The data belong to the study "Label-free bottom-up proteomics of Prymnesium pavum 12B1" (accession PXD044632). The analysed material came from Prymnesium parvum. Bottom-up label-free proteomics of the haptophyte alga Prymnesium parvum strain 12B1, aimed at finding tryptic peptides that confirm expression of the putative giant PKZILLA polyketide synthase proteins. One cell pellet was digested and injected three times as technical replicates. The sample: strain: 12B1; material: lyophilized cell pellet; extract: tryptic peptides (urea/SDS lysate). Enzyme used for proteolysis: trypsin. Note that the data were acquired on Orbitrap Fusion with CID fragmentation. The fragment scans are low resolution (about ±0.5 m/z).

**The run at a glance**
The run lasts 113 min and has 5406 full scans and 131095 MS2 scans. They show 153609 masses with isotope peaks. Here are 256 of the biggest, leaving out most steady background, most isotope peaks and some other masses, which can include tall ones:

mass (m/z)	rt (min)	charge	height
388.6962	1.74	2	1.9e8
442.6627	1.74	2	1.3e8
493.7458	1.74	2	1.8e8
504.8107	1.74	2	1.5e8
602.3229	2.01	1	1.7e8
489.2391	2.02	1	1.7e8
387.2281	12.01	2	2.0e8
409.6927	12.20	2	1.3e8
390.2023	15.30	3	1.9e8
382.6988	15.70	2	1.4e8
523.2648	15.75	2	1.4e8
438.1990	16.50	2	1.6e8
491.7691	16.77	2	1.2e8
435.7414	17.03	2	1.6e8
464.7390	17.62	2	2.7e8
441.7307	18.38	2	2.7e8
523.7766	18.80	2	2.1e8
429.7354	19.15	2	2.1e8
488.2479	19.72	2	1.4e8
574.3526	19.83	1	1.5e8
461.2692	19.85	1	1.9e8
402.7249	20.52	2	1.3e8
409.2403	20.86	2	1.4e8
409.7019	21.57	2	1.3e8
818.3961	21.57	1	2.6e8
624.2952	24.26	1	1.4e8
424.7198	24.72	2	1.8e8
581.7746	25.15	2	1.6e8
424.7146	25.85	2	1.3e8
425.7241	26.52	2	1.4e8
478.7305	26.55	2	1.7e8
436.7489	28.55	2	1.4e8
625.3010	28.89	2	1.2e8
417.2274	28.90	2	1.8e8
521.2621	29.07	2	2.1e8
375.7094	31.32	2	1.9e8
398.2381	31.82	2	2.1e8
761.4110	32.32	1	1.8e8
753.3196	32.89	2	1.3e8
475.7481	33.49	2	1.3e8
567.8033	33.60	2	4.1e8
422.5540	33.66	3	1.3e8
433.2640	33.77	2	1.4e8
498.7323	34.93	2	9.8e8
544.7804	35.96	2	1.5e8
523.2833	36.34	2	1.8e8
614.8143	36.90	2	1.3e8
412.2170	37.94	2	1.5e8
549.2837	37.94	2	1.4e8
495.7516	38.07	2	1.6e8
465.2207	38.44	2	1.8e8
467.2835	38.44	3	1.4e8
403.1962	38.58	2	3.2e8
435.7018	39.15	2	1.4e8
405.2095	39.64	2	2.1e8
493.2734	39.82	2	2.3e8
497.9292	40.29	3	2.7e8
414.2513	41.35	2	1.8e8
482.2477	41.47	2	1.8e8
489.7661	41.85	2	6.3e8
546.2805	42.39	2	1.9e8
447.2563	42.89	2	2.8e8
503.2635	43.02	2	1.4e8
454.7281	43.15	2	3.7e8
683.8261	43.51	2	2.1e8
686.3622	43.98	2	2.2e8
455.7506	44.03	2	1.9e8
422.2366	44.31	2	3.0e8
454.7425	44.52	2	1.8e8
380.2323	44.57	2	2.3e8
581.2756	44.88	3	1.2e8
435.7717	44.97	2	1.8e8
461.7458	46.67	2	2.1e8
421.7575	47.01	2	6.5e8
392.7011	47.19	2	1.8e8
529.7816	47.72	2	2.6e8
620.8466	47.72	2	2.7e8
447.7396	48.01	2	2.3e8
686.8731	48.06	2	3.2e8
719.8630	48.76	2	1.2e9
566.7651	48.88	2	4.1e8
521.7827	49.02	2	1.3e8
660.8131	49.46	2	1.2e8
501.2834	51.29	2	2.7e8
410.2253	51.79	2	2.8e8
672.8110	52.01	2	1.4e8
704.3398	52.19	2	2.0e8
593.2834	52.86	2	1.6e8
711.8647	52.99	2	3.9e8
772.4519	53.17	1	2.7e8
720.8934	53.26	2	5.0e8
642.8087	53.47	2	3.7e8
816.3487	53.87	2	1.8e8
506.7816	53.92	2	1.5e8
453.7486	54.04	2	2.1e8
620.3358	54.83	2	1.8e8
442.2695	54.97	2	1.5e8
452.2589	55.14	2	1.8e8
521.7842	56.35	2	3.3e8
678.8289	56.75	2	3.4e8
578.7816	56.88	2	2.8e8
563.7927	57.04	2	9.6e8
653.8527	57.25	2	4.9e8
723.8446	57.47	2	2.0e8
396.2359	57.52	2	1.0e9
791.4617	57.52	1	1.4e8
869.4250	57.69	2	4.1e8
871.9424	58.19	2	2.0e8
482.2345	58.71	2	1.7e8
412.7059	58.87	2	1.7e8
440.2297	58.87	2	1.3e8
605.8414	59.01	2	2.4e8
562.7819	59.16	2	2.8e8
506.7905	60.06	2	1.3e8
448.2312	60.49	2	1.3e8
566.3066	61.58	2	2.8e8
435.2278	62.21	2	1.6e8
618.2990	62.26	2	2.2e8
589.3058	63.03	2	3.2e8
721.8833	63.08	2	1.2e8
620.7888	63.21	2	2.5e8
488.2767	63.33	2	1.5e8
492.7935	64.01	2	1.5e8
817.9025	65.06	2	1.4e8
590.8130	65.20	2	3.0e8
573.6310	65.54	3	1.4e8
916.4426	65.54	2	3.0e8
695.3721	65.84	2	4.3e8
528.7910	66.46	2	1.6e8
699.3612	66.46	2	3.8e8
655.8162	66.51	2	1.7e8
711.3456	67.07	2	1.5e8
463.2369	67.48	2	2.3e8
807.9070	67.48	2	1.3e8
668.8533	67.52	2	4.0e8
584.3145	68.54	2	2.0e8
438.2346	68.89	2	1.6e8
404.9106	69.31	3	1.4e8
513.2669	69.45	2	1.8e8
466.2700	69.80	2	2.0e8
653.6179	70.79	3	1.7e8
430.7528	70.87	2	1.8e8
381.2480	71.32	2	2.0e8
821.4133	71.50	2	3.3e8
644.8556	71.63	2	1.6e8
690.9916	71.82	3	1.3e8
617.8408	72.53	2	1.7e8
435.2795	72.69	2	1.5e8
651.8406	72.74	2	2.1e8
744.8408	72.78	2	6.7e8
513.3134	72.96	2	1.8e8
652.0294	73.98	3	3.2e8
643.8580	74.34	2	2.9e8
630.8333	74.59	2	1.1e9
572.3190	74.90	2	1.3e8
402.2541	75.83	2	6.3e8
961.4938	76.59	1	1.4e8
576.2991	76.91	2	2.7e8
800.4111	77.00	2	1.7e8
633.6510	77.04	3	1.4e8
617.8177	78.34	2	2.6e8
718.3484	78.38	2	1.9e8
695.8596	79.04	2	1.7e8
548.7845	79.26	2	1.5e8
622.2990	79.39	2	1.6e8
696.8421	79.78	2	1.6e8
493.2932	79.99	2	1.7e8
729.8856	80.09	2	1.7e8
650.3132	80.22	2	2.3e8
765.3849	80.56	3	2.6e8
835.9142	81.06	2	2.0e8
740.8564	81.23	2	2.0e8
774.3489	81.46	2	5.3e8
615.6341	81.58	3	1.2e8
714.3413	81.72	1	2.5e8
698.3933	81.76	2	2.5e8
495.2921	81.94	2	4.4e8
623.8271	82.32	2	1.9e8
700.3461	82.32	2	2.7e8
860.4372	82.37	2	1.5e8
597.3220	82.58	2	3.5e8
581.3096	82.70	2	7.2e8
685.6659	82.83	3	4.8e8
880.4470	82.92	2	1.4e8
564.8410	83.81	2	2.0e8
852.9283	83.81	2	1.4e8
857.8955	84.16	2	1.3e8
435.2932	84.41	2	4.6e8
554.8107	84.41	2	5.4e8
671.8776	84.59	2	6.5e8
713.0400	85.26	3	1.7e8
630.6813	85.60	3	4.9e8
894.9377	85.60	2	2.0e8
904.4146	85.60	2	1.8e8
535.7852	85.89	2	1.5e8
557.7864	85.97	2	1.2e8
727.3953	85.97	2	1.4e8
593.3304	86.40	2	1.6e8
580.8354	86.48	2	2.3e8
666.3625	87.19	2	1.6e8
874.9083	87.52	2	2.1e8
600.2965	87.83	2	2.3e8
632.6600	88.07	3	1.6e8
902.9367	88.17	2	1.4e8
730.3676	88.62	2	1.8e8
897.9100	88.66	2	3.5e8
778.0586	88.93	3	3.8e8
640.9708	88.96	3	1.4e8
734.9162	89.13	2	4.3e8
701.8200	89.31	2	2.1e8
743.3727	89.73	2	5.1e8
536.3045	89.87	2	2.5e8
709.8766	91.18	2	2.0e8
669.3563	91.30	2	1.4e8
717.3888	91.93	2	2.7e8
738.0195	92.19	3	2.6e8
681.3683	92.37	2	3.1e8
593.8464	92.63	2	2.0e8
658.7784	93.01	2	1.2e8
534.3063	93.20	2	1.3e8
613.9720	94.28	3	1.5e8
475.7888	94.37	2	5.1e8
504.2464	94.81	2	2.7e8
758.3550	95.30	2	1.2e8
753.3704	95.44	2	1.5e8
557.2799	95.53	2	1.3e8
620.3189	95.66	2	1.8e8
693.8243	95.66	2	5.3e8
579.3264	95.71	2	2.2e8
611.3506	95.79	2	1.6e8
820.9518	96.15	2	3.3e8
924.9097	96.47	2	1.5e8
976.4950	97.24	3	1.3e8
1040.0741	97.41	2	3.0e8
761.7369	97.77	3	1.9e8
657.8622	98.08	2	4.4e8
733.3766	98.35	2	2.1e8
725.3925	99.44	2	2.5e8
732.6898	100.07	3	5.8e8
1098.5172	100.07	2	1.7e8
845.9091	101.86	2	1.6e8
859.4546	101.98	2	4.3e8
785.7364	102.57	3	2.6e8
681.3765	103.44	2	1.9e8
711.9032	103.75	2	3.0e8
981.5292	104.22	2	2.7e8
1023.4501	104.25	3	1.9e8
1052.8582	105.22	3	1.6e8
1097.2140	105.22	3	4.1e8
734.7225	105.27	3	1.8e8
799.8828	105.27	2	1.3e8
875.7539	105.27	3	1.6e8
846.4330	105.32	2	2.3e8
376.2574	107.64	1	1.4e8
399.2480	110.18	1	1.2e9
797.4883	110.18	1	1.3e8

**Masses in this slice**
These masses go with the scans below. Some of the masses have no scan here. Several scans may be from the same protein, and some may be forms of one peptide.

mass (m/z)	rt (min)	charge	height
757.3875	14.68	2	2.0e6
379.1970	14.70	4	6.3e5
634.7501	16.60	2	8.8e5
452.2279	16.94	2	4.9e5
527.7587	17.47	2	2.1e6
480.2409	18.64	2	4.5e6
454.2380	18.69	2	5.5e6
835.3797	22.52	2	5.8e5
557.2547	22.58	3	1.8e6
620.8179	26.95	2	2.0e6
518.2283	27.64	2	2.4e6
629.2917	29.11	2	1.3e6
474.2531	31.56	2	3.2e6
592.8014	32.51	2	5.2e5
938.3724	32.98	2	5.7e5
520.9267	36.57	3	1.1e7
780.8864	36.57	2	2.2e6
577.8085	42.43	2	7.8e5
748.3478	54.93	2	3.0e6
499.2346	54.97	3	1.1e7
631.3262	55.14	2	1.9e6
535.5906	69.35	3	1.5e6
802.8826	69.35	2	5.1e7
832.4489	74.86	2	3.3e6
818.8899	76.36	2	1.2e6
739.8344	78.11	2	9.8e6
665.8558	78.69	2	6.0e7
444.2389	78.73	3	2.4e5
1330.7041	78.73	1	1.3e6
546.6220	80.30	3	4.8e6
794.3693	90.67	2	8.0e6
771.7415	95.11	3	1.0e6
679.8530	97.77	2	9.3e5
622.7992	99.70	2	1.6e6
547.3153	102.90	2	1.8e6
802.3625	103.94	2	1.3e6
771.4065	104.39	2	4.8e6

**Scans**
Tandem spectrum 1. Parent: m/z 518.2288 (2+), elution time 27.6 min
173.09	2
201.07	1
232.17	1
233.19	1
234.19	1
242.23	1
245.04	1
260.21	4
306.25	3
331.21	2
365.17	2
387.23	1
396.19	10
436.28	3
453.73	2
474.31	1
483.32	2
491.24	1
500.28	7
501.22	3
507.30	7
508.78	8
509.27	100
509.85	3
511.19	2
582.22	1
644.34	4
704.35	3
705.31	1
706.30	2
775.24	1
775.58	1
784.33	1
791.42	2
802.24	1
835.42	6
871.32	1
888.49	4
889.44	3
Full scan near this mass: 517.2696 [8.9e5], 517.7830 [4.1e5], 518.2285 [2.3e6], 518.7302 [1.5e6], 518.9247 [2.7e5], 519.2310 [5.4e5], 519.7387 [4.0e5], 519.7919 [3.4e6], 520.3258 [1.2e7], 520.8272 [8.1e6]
Possible sequences:
- EDFHAAMSK | secure, 99%
Ion assignments: {"234.19": "y2", "365.17": "y3", "396.19": "y7^2+", "436.28": "y4", "507.30": "y5", "509.27": "precursor-H2O^2+", "511.19": "b4-H2O", "644.34": "y6", "791.42": "y7", "888.49": "y8-H2O"}

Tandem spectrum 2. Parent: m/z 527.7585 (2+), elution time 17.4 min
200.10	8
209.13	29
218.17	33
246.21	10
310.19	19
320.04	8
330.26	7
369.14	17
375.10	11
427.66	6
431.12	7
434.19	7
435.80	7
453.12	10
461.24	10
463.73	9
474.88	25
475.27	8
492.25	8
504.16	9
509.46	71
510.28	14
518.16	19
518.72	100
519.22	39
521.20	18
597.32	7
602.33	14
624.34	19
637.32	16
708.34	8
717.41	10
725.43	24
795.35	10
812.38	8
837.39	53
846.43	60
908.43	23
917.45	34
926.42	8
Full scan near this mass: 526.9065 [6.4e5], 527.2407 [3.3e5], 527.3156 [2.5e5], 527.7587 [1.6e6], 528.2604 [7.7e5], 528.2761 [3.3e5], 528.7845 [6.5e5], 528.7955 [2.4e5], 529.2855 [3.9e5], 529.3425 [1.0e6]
Possible sequences:
- HAEDALAEAK | secure, 99%
Ion assignments: {"200.10": "y2-H2O", "209.13": "b2", "218.17": "y2", "310.19": "a3", "320.04": "b3-H2O", "330.26": "y3-NH3", "453.12": "b4", "518.72": "precursor-H2O^2+", "602.33": "y6", "637.32": "b6", "708.34": "b7", "717.41": "y7", "837.39": "b8", "846.43": "y8", "908.43": "b9", "917.45": "y9"}

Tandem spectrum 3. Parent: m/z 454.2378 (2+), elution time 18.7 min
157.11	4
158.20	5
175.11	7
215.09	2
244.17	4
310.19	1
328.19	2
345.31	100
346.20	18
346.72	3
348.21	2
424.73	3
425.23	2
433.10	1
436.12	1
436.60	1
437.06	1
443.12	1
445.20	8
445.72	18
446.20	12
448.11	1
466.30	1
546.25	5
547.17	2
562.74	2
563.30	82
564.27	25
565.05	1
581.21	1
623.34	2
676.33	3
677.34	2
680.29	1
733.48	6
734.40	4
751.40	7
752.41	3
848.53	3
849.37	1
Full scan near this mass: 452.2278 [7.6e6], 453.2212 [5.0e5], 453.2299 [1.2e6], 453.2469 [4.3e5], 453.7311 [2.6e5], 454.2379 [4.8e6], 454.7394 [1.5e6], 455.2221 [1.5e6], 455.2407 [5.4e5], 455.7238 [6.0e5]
Possible sequences:
- RQYDLGR | secure, 99%
Ion assignments: {"157.11": "y1-H2O", "158.20": "y1-NH3", "175.11": "y1", "215.09": "y2-NH3", "328.19": "y3-NH3", "345.31": "y3", "445.20": "precursor-H2O^2+", "446.20": "precursor-NH3^2+", "546.25": "b4-NH3", "547.17": "b4-NH3 isotope", "563.30": "b4", "564.27": "b4 isotope", "676.33": "b5", "751.40": "y6", "752.41": "y6 isotope"}

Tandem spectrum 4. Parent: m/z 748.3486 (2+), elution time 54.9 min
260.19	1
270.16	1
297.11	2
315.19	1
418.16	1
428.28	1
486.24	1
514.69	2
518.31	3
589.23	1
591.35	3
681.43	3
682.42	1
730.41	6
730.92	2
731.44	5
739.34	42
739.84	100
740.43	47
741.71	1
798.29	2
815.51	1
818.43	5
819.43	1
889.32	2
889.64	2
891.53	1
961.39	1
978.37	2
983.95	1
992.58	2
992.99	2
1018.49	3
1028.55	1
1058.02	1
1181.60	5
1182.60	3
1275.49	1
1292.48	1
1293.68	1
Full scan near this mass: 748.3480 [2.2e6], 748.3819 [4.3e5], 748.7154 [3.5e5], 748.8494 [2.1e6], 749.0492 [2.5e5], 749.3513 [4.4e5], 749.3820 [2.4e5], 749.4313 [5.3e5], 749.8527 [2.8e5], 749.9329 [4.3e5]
Possible sequences:
- QWYEAHYGSAVGK | secure, 99%
Ion assignments: {"518.31": "y6", "591.35": "y11^2+", "681.43": "y7", "682.42": "y7 isotope", "739.84": "precursor-H2O^2+", "818.43": "y8", "819.43": "y8 isotope", "889.32": "y9", "1181.60": "y11", "1182.60": "y11 isotope"}

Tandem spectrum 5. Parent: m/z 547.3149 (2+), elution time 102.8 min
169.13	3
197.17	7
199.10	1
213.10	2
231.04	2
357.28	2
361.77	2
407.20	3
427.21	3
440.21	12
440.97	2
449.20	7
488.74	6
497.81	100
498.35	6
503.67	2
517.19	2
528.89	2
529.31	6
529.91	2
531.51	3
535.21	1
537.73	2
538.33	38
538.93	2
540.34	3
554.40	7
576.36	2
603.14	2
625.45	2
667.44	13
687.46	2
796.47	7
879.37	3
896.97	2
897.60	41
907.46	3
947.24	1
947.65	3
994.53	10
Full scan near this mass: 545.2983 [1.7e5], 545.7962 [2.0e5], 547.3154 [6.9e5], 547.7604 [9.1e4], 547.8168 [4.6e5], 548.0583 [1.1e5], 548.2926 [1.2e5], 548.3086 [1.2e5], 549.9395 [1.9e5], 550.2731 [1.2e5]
Possible sequences:
- VPTELFFLK | secure, 99%
Ion assignments: {"169.13": "a2", "197.17": "b2", "407.20": "y3", "427.21": "b4", "440.21": "y7-H2O^2+", "449.20": "y7^2+", "497.81": "y8^2+", "538.33": "precursor-H2O^2+", "540.34": "b5", "554.40": "y4", "667.44": "y5", "687.46": "b6", "796.47": "y6", "897.60": "y7", "947.65": "b8", "994.53": "y8"}

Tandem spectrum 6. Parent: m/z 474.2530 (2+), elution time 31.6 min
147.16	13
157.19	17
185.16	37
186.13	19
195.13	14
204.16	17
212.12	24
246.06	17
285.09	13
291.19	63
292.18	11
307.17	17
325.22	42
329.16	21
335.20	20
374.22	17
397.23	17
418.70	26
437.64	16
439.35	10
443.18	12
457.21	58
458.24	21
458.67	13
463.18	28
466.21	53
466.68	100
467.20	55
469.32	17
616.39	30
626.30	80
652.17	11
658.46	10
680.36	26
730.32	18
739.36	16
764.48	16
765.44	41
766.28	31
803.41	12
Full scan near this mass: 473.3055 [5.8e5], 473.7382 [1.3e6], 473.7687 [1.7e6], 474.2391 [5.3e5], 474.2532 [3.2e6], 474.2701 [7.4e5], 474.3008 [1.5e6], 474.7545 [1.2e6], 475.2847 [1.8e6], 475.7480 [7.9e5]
Possible sequences: none found

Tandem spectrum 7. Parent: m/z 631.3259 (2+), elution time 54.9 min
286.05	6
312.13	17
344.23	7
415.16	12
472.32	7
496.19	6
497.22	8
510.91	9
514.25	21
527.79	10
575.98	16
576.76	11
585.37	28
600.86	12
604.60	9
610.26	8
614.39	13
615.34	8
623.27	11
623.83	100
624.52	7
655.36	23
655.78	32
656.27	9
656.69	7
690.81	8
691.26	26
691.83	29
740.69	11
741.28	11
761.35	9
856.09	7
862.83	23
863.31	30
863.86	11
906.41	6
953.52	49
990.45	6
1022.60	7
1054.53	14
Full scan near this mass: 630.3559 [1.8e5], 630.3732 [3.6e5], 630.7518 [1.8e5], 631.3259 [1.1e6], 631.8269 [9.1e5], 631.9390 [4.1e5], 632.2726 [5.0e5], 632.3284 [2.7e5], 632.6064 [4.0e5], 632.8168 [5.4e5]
Possible sequences: no peptide assigned

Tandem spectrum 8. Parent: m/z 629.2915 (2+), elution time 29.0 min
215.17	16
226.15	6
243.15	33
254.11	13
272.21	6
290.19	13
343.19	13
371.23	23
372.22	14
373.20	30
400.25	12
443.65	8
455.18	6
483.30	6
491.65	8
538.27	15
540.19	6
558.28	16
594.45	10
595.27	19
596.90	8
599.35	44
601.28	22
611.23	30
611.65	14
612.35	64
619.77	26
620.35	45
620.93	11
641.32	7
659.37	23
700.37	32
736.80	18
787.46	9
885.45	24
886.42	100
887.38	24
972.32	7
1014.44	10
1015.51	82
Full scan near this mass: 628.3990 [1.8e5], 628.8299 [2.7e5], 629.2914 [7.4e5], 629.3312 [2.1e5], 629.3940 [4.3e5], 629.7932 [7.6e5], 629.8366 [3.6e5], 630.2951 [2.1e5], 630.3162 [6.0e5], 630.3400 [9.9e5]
Possible sequences:
- LEEGETPEPEK | secure, 99%
Ion assignments: {"215.17": "a2", "226.15": "b2-NH3", "243.15": "b2", "372.22": "b3", "373.20": "y3", "443.65": "y8^2+", "540.19": "b5-H2O", "558.28": "b5", "599.35": "y5", "620.35": "precursor-H2O^2+", "641.32": "b6-H2O", "659.37": "b6", "700.37": "y6", "885.45": "b8", "886.42": "y8", "887.38": "y8 isotope", "1015.51": "y9"}

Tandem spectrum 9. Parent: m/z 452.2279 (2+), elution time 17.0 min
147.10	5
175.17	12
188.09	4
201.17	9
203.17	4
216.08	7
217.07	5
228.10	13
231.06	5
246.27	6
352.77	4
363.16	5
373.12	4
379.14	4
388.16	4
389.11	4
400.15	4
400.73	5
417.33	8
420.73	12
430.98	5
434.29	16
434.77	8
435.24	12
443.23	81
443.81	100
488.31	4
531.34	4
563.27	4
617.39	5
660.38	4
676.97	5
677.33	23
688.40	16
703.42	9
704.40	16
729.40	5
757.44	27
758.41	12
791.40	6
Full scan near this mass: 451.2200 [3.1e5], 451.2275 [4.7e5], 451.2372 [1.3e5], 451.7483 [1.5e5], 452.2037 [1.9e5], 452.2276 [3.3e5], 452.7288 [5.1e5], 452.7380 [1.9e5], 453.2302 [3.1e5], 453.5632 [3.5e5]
Possible sequences: no confident match

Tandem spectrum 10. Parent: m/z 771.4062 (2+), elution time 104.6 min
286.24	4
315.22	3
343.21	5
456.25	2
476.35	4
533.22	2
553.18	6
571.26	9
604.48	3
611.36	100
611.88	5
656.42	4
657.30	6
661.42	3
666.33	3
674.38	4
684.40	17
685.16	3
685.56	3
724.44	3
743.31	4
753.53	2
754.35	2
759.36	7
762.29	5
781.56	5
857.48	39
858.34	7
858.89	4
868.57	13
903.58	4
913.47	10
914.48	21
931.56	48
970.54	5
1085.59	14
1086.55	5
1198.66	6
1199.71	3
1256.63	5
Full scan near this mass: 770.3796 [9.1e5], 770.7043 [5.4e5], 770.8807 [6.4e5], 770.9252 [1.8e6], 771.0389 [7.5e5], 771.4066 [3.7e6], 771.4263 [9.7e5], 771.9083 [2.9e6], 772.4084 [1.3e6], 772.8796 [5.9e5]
Possible sequences: unknown

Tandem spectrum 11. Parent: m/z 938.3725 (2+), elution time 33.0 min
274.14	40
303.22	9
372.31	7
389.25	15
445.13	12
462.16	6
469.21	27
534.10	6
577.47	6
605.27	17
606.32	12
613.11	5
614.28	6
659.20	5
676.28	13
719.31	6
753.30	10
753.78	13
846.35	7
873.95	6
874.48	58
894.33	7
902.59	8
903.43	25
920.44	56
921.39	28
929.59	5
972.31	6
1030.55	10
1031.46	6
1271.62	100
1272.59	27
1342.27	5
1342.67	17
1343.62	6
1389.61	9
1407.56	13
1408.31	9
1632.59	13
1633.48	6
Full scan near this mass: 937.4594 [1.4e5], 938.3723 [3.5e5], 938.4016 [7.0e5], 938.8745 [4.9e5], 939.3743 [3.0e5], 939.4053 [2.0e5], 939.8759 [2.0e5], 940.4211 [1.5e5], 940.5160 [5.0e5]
Possible sequences:
- AC(+57.02)AAC(+57.02)APSDDEDGSPGAPK | secure, 99%
Ion assignments: {"303.22": "b3", "372.31": "y4", "469.21": "y5", "534.10": "b5", "577.47": "a6", "605.27": "b6", "929.59": "precursor-H2O^2+", "1271.62": "y13", "1272.59": "y13 isotope", "1342.67": "y14", "1343.62": "y14 isotope", "1389.61": "b14-H2O", "1407.56": "b14", "1632.59": "b17", "1633.48": "b17 isotope"}

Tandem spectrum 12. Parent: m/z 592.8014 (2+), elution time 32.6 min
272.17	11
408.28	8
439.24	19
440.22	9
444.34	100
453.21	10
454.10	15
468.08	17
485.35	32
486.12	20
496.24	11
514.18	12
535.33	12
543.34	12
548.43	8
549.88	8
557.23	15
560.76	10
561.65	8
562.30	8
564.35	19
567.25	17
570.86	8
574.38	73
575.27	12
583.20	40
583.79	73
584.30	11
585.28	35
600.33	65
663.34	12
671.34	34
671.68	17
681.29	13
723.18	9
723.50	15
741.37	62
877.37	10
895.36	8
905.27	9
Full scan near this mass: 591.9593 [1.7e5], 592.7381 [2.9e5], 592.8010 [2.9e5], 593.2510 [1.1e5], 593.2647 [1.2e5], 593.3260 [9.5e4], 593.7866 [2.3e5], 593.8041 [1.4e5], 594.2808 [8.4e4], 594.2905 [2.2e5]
Possible sequences:
- GGEGGGVAGVPATR | probable, 90%
Ion assignments: {"444.34": "y4", "496.24": "b7-H2O", "514.18": "b7", "543.34": "y5", "564.35": "y13^2+", "567.25": "b8-H2O", "583.79": "precursor-H2O^2+", "585.28": "b8", "600.33": "y6", "671.34": "y7", "741.37": "b10"}

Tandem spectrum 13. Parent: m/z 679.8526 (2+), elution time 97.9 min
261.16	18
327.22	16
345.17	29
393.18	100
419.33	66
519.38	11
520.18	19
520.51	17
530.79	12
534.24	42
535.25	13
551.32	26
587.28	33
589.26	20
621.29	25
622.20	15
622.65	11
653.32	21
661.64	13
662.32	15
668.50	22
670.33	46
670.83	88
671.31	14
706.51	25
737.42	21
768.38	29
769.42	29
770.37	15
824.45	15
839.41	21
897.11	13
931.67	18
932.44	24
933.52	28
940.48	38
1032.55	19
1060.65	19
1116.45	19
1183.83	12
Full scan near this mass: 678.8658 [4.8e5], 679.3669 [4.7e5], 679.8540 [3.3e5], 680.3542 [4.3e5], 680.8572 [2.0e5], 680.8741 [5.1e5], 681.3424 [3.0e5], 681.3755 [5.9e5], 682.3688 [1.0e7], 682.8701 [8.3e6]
Possible sequences: none found

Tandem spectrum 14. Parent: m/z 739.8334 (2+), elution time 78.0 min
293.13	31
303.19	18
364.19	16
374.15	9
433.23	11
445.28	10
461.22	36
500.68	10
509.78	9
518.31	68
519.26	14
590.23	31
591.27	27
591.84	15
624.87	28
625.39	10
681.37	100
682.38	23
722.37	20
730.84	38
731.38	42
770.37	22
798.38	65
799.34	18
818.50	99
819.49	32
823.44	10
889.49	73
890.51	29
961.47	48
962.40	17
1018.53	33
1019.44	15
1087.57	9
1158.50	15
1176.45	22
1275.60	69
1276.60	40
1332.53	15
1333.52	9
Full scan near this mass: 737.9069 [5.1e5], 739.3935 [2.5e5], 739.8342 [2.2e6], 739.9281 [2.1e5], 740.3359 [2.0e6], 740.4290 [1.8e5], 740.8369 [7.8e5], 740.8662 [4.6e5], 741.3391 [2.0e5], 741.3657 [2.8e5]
Against scan 4, the neutral mass is about 17.03 Da lighter. The peaks in common include that scan's y6, y7, y8 and y9.
Possible sequences:
- (-17.03)-QWYEAHYGSAVGK | secure, 99%
Ion assignments: {"303.19": "y3", "374.15": "y4", "433.23": "a3", "445.28": "y9^2+", "461.22": "b3 or y5", "509.78": "y10^2+ or b8^2+", "518.31": "y6", "519.26": "y6 isotope", "590.23": "b4", "681.37": "y7", "682.38": "y7 isotope", "730.84": "precursor-H2O^2+", "770.37": "a6", "798.38": "b6", "799.34": "b6 isotope", "818.50": "y8", "819.49": "y8 isotope", "889.49": "y9", "890.51": "y9 isotope", "961.47": "b7", "962.40": "b7 isotope", "1018.53": "y10", "1019.44": "y10 isotope", "1158.50": "b10-H2O", "1176.45": "b10", "1275.60": "b11", "1276.60": "b11 isotope", "1332.53": "b12", "1333.52": "b12 isotope"}

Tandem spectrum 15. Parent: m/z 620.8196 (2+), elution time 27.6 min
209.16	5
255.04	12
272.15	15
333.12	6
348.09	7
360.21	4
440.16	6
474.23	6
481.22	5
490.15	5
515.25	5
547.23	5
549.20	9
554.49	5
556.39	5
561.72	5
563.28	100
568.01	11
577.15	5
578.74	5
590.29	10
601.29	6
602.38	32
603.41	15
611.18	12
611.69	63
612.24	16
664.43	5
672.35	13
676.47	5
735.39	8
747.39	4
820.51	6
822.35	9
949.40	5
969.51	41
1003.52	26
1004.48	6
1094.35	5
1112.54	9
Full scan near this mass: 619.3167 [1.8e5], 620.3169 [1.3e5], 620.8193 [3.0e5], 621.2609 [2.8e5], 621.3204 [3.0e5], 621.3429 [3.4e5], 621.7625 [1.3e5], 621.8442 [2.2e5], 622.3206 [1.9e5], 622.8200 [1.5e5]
Possible sequences:
- DRPAEAAAAAAAR | favoured, 80%
Ion assignments: {"255.04": "b2-NH3", "272.15": "b2", "440.16": "b4", "563.28": "y12^2+", "601.29": "y7", "611.69": "precursor-H2O^2+", "672.35": "y8", "969.51": "y11"}

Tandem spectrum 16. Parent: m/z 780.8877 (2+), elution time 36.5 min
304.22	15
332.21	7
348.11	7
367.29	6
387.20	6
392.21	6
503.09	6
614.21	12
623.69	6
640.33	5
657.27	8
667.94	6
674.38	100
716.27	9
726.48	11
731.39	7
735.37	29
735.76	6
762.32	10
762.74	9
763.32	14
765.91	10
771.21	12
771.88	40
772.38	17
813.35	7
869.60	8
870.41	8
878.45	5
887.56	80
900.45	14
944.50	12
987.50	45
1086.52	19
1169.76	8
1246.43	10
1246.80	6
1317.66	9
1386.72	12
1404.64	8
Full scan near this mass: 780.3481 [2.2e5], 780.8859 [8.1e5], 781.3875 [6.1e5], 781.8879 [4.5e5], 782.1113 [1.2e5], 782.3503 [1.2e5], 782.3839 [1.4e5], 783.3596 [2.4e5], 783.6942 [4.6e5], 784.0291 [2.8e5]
Possible sequences:
- LLAC(+57.02)VSSRPGQC(+57.02)GR | probable, 90%
Ion assignments: {"392.21": "y3", "657.27": "y6-NH3", "667.94": "y12^2+", "674.38": "y6", "731.39": "b7", "771.88": "precursor-H2O^2+", "813.35": "y7-NH3", "869.60": "b8-H2O", "870.41": "b8-NH3", "887.56": "b8", "900.45": "y8-NH3", "987.50": "y9-NH3", "1086.52": "y10-NH3", "1169.76": "b11", "1317.66": "y12-NH3", "1386.72": "b13"}

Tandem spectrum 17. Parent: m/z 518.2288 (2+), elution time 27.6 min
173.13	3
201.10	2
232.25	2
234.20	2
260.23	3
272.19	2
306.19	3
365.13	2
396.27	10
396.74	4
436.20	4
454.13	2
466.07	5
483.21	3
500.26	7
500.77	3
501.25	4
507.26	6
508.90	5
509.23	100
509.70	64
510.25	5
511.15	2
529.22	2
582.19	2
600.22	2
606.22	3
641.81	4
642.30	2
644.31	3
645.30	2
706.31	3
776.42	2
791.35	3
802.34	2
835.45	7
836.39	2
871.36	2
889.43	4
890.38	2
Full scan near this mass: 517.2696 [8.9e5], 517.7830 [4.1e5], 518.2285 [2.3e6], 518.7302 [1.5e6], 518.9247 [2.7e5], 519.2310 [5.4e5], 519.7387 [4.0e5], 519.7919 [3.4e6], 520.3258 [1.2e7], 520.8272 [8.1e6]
The same precursor as scan 1 and at about the same time. Shared peaks include scan 1's y2, y3, y4, y5, y6, y7 and y7^2+.
Possible sequences:
- EDFHAAMSK | secure, 99%
Ion assignments: {"234.20": "y2", "365.13": "y3", "396.27": "y7^2+", "436.20": "y4", "507.26": "y5", "509.23": "precursor-H2O^2+", "529.22": "b4", "582.19": "b5-H2O", "600.22": "b5", "644.31": "y6", "645.30": "y6 isotope", "791.35": "y7", "802.34": "b7", "871.36": "b8-H2O"}

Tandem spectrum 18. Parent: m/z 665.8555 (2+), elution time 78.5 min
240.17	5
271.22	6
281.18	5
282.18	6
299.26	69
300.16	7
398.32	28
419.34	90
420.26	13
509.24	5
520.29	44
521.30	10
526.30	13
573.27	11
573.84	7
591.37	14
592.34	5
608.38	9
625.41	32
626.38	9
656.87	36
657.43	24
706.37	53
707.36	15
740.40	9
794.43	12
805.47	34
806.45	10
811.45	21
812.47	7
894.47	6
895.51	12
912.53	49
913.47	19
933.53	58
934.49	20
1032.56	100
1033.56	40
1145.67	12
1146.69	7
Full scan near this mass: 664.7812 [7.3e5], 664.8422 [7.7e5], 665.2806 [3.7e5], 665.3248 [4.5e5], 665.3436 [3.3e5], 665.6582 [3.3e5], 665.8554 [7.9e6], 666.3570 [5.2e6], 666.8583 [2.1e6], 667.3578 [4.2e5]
Possible sequences:
- NAIVQVDATPFR | secure, 99%
Ion assignments: {"271.22": "a3", "281.18": "b3-H2O", "282.18": "b3-NH3", "299.26": "b3", "398.32": "b4", "419.34": "y3", "420.26": "y3 isotope", "509.24": "b5-NH3", "520.29": "y4", "521.30": "y4 isotope", "526.30": "b5", "573.27": "y10^2+ or y5-H2O", "591.37": "y5", "592.34": "y5 isotope", "608.38": "b6-NH3", "625.41": "b6", "626.38": "b6 isotope", "656.87": "precursor-H2O^2+", "706.37": "y6", "707.36": "y6 isotope", "740.40": "b7", "794.43": "b8-NH3", "805.47": "y7", "806.45": "y7 isotope", "811.45": "b8", "812.47": "b8 isotope", "894.47": "b9-H2O", "895.51": "b9-NH3", "912.53": "b9", "913.47": "b9 isotope", "933.53": "y8", "934.49": "y8 isotope", "1032.56": "y9", "1033.56": "y9 isotope", "1145.67": "y10", "1146.69": "y10 isotope"}

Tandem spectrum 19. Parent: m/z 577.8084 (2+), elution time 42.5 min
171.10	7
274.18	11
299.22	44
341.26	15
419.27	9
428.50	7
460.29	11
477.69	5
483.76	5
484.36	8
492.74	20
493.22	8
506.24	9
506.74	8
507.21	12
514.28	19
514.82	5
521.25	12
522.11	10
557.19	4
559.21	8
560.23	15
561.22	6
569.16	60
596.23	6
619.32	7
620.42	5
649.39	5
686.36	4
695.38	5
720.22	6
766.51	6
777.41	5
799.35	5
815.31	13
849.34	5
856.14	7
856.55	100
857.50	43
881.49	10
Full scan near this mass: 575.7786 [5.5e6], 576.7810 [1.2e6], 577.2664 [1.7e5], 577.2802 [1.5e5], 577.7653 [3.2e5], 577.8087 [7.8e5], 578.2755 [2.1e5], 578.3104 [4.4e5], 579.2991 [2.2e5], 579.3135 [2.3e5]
Possible sequences:
- VAQPAEVADVR | secure, 99%
Ion assignments: {"171.10": "b2", "274.18": "y2", "299.22": "b3", "460.29": "y4", "483.76": "y9-H2O^2+", "492.74": "y9^2+", "559.21": "y5", "569.16": "precursor-H2O^2+", "596.23": "b6", "695.38": "b7", "766.51": "b8", "856.55": "y8", "857.50": "y8 isotope", "881.49": "b9"}

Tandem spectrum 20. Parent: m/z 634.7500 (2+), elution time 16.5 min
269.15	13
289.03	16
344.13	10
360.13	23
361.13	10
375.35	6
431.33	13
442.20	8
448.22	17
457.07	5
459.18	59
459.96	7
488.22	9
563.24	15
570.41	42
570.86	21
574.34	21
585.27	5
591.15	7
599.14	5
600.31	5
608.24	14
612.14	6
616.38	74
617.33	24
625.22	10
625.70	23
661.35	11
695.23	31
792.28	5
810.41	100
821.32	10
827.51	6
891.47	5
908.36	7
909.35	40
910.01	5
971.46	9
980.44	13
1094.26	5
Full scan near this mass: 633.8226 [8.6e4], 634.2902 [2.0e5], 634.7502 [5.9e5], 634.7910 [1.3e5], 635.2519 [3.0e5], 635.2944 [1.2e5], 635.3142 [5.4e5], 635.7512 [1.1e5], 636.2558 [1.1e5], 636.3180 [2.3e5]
Possible sequences:
- GAC(+57.02)AVDSC(+57.02)SGER | secure, 99%
Ion assignments: {"289.03": "b3", "344.13": "y3-NH3", "360.13": "b4", "361.13": "y3", "431.33": "a5 or y4-NH3", "442.20": "b5-NH3", "448.22": "y4", "459.18": "b5", "570.86": "y10^2+", "574.34": "b6", "591.15": "y5-NH3", "608.24": "y5", "625.70": "precursor-H2O^2+", "661.35": "b7", "695.23": "y6", "792.28": "y7-H2O", "810.41": "y7", "821.32": "b8", "891.47": "y8-H2O", "908.36": "b9", "909.35": "y8", "980.44": "y9", "1094.26": "b11"}

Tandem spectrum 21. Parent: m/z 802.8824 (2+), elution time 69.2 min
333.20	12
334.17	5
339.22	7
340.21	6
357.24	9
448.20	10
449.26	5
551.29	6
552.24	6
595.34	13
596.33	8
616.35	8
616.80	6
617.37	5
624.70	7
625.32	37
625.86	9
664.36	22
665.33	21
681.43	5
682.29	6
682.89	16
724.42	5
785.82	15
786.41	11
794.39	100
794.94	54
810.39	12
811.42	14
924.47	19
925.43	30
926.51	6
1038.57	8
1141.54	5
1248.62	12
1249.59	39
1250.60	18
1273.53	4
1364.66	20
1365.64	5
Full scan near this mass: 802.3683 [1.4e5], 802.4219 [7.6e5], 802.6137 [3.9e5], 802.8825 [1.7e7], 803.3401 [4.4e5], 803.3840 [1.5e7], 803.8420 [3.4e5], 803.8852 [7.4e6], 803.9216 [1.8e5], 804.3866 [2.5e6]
Possible sequences:
- QLDPNLNSQFDTGR | secure, 99%
Ion assignments: {"333.20": "y3", "339.22": "b3-H2O", "357.24": "b3", "448.20": "y4", "551.29": "b5-NH3", "595.34": "y5", "624.70": "y11^2+", "664.36": "b6-NH3", "681.43": "b6", "682.29": "y12^2+", "810.39": "y7", "924.47": "y8", "1248.62": "y11"}

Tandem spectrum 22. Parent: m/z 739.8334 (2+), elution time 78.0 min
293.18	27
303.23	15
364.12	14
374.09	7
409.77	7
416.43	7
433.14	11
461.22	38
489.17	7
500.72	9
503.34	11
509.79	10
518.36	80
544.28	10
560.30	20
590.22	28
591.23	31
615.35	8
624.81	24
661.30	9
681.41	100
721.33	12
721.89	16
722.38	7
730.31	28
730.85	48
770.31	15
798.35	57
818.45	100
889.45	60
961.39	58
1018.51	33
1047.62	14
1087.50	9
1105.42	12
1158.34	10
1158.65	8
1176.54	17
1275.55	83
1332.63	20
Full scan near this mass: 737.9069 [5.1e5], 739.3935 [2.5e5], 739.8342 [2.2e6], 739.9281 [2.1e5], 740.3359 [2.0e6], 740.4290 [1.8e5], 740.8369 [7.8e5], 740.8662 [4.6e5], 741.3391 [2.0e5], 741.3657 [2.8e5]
The same precursor as scan 14 and at about the same time. Shared peaks include scan 14's b12, y3, y4, y6, y7, y8, y9 and y10.
Possible sequences:
- (-17.03)-QWYEAHYGSAVGK | secure, 99%
Ion assignments: {"303.23": "y3", "374.09": "y4", "409.77": "y8^2+", "433.14": "a3", "461.22": "b3 or y5", "500.72": "b8-H2O^2+ or y10-H2O^2+", "509.79": "y10^2+ or b8^2+", "518.36": "y6", "590.22": "b4", "591.23": "y11^2+", "661.30": "b5", "681.41": "y7", "730.85": "precursor-H2O^2+", "770.31": "a6", "798.35": "b6", "818.45": "y8", "889.45": "y9", "961.39": "b7", "1018.51": "y10", "1087.50": "b9-H2O", "1105.42": "b9", "1176.54": "b10", "1275.55": "b11", "1332.63": "b12"}

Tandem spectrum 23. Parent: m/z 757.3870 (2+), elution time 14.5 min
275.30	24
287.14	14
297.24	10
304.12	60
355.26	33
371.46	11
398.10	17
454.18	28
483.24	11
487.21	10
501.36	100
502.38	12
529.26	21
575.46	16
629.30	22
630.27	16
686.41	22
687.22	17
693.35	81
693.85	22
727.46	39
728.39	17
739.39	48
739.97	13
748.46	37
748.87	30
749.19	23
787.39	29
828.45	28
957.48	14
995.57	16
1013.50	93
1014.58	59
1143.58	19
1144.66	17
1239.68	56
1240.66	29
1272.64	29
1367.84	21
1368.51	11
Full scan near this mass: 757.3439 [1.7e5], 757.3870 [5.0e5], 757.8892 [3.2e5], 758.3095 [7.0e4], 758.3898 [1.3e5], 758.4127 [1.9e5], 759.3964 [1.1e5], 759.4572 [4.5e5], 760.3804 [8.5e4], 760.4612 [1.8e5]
Possible sequences:
- KLEEGETPEPEKK | secure, 99%
Ion assignments: {"275.30": "y2", "355.26": "y6-H2O^2+", "371.46": "b3", "483.24": "b4-NH3", "501.36": "y4", "502.38": "y4 isotope", "529.26": "a5", "686.41": "b6", "693.35": "y12^2+", "727.46": "y6", "728.39": "y6 isotope", "748.46": "precursor-H2O^2+", "787.39": "b7", "828.45": "y7", "957.48": "y8", "995.57": "b9-H2O", "1013.50": "b9", "1014.58": "y9", "1143.58": "y10", "1144.66": "y10 isotope", "1239.68": "b11", "1240.66": "b11 isotope", "1272.64": "y11", "1367.84": "b12"}

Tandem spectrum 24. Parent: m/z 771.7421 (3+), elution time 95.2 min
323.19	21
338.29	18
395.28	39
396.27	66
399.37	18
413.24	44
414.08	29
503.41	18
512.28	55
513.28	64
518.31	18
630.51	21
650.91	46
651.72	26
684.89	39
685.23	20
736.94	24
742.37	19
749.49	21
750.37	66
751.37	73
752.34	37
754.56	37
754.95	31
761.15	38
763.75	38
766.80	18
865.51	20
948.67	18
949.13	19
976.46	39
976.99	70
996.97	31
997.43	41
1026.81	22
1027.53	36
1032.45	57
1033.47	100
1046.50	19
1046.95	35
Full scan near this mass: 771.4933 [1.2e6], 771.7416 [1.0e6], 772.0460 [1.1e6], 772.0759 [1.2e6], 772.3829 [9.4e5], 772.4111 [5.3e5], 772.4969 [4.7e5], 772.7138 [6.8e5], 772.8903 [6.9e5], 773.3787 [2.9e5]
Possible sequences: no confident match

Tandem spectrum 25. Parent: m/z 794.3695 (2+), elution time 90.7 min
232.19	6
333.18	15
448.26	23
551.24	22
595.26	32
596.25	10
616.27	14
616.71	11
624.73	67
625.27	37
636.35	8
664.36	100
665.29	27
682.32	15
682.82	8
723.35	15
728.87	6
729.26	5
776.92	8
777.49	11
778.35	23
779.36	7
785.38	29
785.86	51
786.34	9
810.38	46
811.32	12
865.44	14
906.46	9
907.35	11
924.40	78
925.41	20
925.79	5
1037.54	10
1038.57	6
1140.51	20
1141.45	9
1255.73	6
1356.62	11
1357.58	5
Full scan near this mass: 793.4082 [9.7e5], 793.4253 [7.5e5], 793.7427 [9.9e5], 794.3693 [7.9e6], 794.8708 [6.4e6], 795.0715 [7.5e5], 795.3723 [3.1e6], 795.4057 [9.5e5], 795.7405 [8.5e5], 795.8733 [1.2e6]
Relative to scan 21, the neutral mass is about 17.03 Da lighter. The peaks in common include scan 21's y3, y4, y5, y7, y8, y11^2+ and y12^2+. Shifted by that mass: that scan's b6 to 664.36.
Possible sequences:
- (-17.03)-QLDPNLNSQFDTGR | secure, 99%
Ion assignments: {"232.19": "y2", "333.18": "y3", "448.26": "y4", "551.24": "b5", "595.26": "y5", "596.25": "y5 isotope", "624.73": "y11^2+", "636.35": "a6", "664.36": "b6", "665.29": "b6 isotope", "682.32": "y12^2+", "723.35": "y6", "778.35": "b7", "779.36": "b7 isotope", "785.86": "precursor-H2O^2+", "810.38": "y7", "811.32": "y7 isotope", "865.44": "b8", "906.46": "y8-H2O", "907.35": "y8-NH3", "924.40": "y8", "925.41": "y8 isotope", "1037.54": "y9", "1038.57": "y9 isotope", "1140.51": "b10", "1141.45": "b10 isotope", "1255.73": "b11", "1356.62": "b12", "1357.58": "b12 isotope"}

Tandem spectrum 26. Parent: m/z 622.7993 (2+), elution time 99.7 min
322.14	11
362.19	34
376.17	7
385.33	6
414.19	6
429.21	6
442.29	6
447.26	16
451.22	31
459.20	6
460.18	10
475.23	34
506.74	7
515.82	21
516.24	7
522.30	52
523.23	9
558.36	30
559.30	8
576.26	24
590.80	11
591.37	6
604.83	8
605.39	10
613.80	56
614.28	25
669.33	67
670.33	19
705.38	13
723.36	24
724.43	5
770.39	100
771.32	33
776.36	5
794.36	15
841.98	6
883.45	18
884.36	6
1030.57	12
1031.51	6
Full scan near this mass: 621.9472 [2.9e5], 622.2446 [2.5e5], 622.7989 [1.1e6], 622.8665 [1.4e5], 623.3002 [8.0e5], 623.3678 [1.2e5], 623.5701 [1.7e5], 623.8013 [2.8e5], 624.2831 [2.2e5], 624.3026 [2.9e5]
Possible sequences:
- VDFLTFAEM(+15.99)R | secure, 99%
Ion assignments: {"322.14": "y2", "362.19": "b3", "442.29": "y7^2+", "447.26": "a4", "451.22": "y3", "475.23": "b4", "506.74": "y8-H2O^2+", "515.82": "y8^2+", "522.30": "y4", "523.23": "y4 isotope", "558.36": "b5-H2O", "559.30": "b5-H2O isotope", "576.26": "b5", "613.80": "precursor-H2O^2+", "669.33": "y5", "670.33": "y5 isotope", "705.38": "b6-H2O", "723.36": "b6", "724.43": "b6 isotope", "770.39": "y6", "771.32": "y6 isotope", "776.36": "b7-H2O", "794.36": "b7", "883.45": "y7", "884.36": "y7 isotope", "1030.57": "y8", "1031.51": "y8 isotope"}

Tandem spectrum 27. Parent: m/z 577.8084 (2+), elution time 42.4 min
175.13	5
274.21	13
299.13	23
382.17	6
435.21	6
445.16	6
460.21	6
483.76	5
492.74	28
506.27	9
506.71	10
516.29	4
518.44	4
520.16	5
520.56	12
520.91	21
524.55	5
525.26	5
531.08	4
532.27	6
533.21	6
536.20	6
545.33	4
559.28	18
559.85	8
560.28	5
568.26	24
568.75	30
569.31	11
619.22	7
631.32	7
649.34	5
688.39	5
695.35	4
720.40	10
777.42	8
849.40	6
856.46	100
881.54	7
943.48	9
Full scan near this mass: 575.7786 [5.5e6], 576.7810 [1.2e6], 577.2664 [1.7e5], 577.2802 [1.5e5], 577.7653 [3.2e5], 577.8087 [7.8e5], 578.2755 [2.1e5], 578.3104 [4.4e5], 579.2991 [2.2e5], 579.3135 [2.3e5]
Same precursor as scan 19 and at about the same time. The peaks in common include scan 19's b3, b7, b9, y2, y4, y5, y8 and y9^2+.
Possible sequences:
- VAQPAEVADVR | secure, 99%
Ion assignments: {"175.13": "y1", "274.21": "y2", "299.13": "b3", "460.21": "y4", "492.74": "y9^2+", "559.28": "y5", "568.75": "precursor-H2O^2+", "688.39": "y6", "695.35": "b7", "856.46": "y8", "881.54": "b9"}

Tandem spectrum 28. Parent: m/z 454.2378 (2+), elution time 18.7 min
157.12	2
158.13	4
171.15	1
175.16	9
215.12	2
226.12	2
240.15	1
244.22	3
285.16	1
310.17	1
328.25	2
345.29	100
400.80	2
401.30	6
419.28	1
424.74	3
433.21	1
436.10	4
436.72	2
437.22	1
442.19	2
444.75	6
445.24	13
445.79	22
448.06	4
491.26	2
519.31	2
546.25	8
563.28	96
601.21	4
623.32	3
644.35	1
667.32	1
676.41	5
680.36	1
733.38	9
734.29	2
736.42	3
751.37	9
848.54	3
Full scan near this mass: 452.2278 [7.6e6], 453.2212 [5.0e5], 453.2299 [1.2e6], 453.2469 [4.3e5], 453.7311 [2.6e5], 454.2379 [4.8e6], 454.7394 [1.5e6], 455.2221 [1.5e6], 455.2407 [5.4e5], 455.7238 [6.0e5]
The same precursor as scan 3 and at about the same time. Shared peaks include that scan's b4, b5, y1, y3 and y6.
Possible sequences:
- RQYDLGR | secure, 99%
Ion assignments: {"157.12": "y1-H2O", "158.13": "y1-NH3", "175.16": "y1", "215.12": "y2-NH3", "285.16": "b2", "328.25": "y3-NH3", "345.29": "y3", "442.19": "y4-H2O", "445.24": "precursor-H2O^2+", "546.25": "b4-NH3", "563.28": "b4", "623.32": "y5", "676.41": "b5", "733.38": "b6", "751.37": "y6"}

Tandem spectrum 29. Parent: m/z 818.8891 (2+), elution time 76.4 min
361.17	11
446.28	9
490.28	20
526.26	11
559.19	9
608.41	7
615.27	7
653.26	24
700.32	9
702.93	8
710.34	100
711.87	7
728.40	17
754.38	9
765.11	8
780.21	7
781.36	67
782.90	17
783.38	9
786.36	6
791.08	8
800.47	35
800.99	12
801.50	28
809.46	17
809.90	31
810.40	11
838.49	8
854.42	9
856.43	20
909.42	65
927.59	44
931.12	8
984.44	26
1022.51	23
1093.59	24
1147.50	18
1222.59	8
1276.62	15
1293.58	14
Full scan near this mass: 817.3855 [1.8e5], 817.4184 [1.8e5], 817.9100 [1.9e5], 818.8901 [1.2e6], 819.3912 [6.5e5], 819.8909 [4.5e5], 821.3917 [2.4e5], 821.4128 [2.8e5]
Possible sequences:
- TLEAEALQAGYEGER | secure, 99%
Ion assignments: {"361.17": "y3", "446.28": "y8-H2O^2+", "490.28": "y4", "526.26": "b5-H2O", "615.27": "b6", "653.26": "y5", "702.93": "y13-H2O^2+", "710.34": "y6", "711.87": "y13^2+", "728.40": "b7", "781.36": "y7", "809.90": "precursor-H2O^2+", "838.49": "b8-H2O", "856.43": "b8", "909.42": "y8", "927.59": "b9", "984.44": "b10", "1022.51": "y9", "1093.59": "y10", "1147.50": "b11", "1222.59": "y11", "1276.62": "b12", "1293.58": "y12"}

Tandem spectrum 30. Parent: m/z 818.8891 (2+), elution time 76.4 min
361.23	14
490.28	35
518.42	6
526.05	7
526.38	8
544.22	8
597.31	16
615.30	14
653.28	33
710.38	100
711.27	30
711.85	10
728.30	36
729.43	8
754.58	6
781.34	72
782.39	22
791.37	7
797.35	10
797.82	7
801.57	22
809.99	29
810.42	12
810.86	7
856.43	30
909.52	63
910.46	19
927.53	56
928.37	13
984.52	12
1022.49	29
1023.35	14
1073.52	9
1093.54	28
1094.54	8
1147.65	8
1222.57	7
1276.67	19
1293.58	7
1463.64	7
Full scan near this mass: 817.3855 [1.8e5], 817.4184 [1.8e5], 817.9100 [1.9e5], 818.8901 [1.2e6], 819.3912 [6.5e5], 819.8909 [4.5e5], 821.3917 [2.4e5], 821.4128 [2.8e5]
The same precursor as scan 29 and at about the same time. Recurring here: that scan's y5, y6, y7, y9, y10, y11, y12 and y13^2+.
Possible sequences:
- TLEAEALQAGYEGER | secure, 99%
Ion assignments: {"361.23": "y3", "490.28": "y4", "526.38": "b5-H2O", "544.22": "b5", "597.31": "b6-H2O", "615.30": "b6", "653.28": "y5", "710.38": "y6", "711.27": "y6 isotope", "711.85": "y13^2+", "728.30": "b7", "729.43": "b7 isotope", "781.34": "y7", "782.39": "y7 isotope", "809.99": "precursor-H2O^2+", "856.43": "b8", "909.52": "y8 or b9-H2O", "927.53": "b9", "928.37": "b9 isotope", "984.52": "b10", "1022.49": "y9", "1023.35": "y9 isotope", "1093.54": "y10", "1094.54": "y10 isotope", "1147.65": "b11", "1222.57": "y11", "1276.67": "b12", "1293.58": "y12"}

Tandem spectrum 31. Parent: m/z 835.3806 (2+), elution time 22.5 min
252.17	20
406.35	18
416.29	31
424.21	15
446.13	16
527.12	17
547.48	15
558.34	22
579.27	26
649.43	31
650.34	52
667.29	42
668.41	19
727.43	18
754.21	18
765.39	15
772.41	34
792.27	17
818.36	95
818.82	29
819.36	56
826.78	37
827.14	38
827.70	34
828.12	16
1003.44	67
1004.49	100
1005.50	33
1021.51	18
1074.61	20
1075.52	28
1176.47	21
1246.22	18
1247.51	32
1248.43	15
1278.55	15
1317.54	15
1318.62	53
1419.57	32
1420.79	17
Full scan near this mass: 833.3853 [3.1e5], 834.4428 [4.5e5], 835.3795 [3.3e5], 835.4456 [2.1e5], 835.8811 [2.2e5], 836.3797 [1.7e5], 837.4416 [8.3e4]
Possible sequences:
- NHTAATAPQQAGEDMK | probable, 90%
Ion assignments: {"252.17": "b2", "406.35": "b4-H2O", "424.21": "b4", "579.27": "y5 or b6-NH3", "649.43": "b7-H2O", "650.34": "y6", "667.29": "b7", "668.41": "b7 isotope", "826.78": "precursor-H2O^2+", "1003.44": "y9", "1074.61": "y10", "1317.54": "y13"}

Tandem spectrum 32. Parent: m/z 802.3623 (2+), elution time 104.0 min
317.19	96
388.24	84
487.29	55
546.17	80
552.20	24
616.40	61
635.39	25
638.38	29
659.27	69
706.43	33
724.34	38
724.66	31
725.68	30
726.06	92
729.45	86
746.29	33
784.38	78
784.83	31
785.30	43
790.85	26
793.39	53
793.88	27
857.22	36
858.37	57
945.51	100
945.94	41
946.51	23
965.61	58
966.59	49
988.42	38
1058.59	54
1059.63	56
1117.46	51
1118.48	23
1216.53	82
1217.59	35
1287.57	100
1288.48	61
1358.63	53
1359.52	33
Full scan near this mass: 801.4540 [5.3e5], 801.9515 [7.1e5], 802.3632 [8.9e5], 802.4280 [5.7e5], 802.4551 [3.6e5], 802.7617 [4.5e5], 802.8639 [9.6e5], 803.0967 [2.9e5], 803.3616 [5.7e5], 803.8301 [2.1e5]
Possible sequences:
- C(+39.99)SEGELSELEVAAAR | favoured, 70%
Ion assignments: {"317.19": "y3", "388.24": "y4", "487.29": "y5", "546.17": "b5", "616.40": "y6", "659.27": "b6", "729.45": "y7", "746.29": "b7", "793.39": "precursor-H2O^2+", "858.37": "y8", "945.51": "y9", "988.42": "b9", "1058.59": "y10", "1117.46": "b10", "1118.48": "b10 isotope", "1216.53": "b11", "1217.59": "b11 isotope", "1287.57": "b12", "1288.48": "b12 isotope", "1358.63": "b13", "1359.52": "b13 isotope"}

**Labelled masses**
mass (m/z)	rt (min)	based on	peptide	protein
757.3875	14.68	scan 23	KLEEGETPEPEKK	40S ribosomal protein S8 (A0AB34JWR5)
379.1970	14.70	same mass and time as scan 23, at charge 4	KLEEGETPEPEKK	40S ribosomal protein S8 (A0AB34JWR5)
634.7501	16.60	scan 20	GAC(+57.02)AVDSC(+57.02)SGER	Methyltransferase FkbM domain-containing protein (A0AB34J6S1)
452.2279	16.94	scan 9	no label	-
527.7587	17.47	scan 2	HAEDALAEAK	THO complex subunit 2 (A0AB34IG36)
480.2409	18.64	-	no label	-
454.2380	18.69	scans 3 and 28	RQYDLGR	40S ribosomal protein S8 (A0AB34JWR5)
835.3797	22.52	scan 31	NHTAATAPQQAGEDMK	EF-hand domain-containing protein (A0AB34JC44)
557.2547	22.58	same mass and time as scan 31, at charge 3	NHTAATAPQQAGEDMK	EF-hand domain-containing protein (A0AB34JC44)
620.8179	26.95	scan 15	DRPAEAAAAAAAR (uncertain)	Methyltransferase FkbM domain-containing protein (A0AB34J6S1), if the peptide is right
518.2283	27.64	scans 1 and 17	EDFHAAMSK	EF-hand domain-containing protein (A0AB34JC44)
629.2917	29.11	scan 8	LEEGETPEPEK	40S ribosomal protein S8 (A0AB34JWR5)
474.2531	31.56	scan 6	no label	-
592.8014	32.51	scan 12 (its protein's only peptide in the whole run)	GGEGGGVAGVPATR	ADP,ATP carrier protein (A0AB34K1Z8) (rests on one peptide)
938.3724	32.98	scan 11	AC(+57.02)AAC(+57.02)APSDDEDGSPGAPK	Cytochrome b5 heme-binding domain-containing protein (A0AB34JQI5)
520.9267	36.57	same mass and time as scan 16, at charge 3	LLAC(+57.02)VSSRPGQC(+57.02)GR	40S ribosomal protein S8 (A0AB34JWR5)
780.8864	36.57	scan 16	LLAC(+57.02)VSSRPGQC(+57.02)GR	40S ribosomal protein S8 (A0AB34JWR5)
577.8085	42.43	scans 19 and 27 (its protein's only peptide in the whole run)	VAQPAEVADVR	molybdopterin molybdotransferase (A0AB34J1X6) (rests on one peptide)
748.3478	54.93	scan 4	QWYEAHYGSAVGK	40S ribosomal protein S8 (A0AB34JWR5)
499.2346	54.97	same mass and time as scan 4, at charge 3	QWYEAHYGSAVGK	40S ribosomal protein S8 (A0AB34JWR5)
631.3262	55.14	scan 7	no label	-
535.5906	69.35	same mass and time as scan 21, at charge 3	QLDPNLNSQFDTGR	40S ribosomal protein S8 (A0AB34JWR5)
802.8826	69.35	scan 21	QLDPNLNSQFDTGR	40S ribosomal protein S8 (A0AB34JWR5)
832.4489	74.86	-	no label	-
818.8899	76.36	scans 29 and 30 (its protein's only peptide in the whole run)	TLEAEALQAGYEGER	Serine/threonine-protein phosphatase (A0AB34JYI4) (rests on one peptide)
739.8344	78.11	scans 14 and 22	(-17.03)-QWYEAHYGSAVGK	40S ribosomal protein S8 (A0AB34JWR5)
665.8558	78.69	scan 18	NAIVQVDATPFR	40S ribosomal protein S8 (A0AB34JWR5)
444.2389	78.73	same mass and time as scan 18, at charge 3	NAIVQVDATPFR	40S ribosomal protein S8 (A0AB34JWR5)
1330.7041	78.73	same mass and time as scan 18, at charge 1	NAIVQVDATPFR	40S ribosomal protein S8 (A0AB34JWR5)
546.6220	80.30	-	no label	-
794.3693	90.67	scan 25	(-17.03)-QLDPNLNSQFDTGR	40S ribosomal protein S8 (A0AB34JWR5)
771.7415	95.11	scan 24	no label	-
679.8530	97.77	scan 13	no label	-
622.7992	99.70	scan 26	VDFLTFAEM(+15.99)R	EF-hand domain-containing protein (A0AB34JC44)
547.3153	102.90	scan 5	VPTELFFLK	Methyltransferase FkbM domain-containing protein (A0AB34J6S1)
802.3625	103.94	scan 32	C(+39.99)SEGELSELEVAAAR (uncertain)	EF-hand domain-containing protein (A0AB34JC44), if the peptide is right
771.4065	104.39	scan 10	no label	-

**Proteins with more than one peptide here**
- Scans 1, 17, 26 and 31: 3 peptides of EF-hand domain-containing protein (AB1Y20_002541, A0AB34JC44). These scans cover residues 47-55, 83-92 and 97-112 of its 161 residues. Scan 32 may belong here too.
- Scans 3, 4, 8, 14, 16, 18, 21, 22, 23, 25 and 28: 7 peptides of 40S ribosomal protein S8 (AB1Y20_020373, A0AB34JWR5). These scans cover residues 25-31, 99-123, 127-139 and 156-183 of its 206 residues.
- Scans 5 and 20: 2 peptides of Methyltransferase FkbM domain-containing protein (AB1Y20_004133, A0AB34J6S1). These scans cover residues 217-225 and 433-444 of its 456 residues. Scan 15 may belong here too.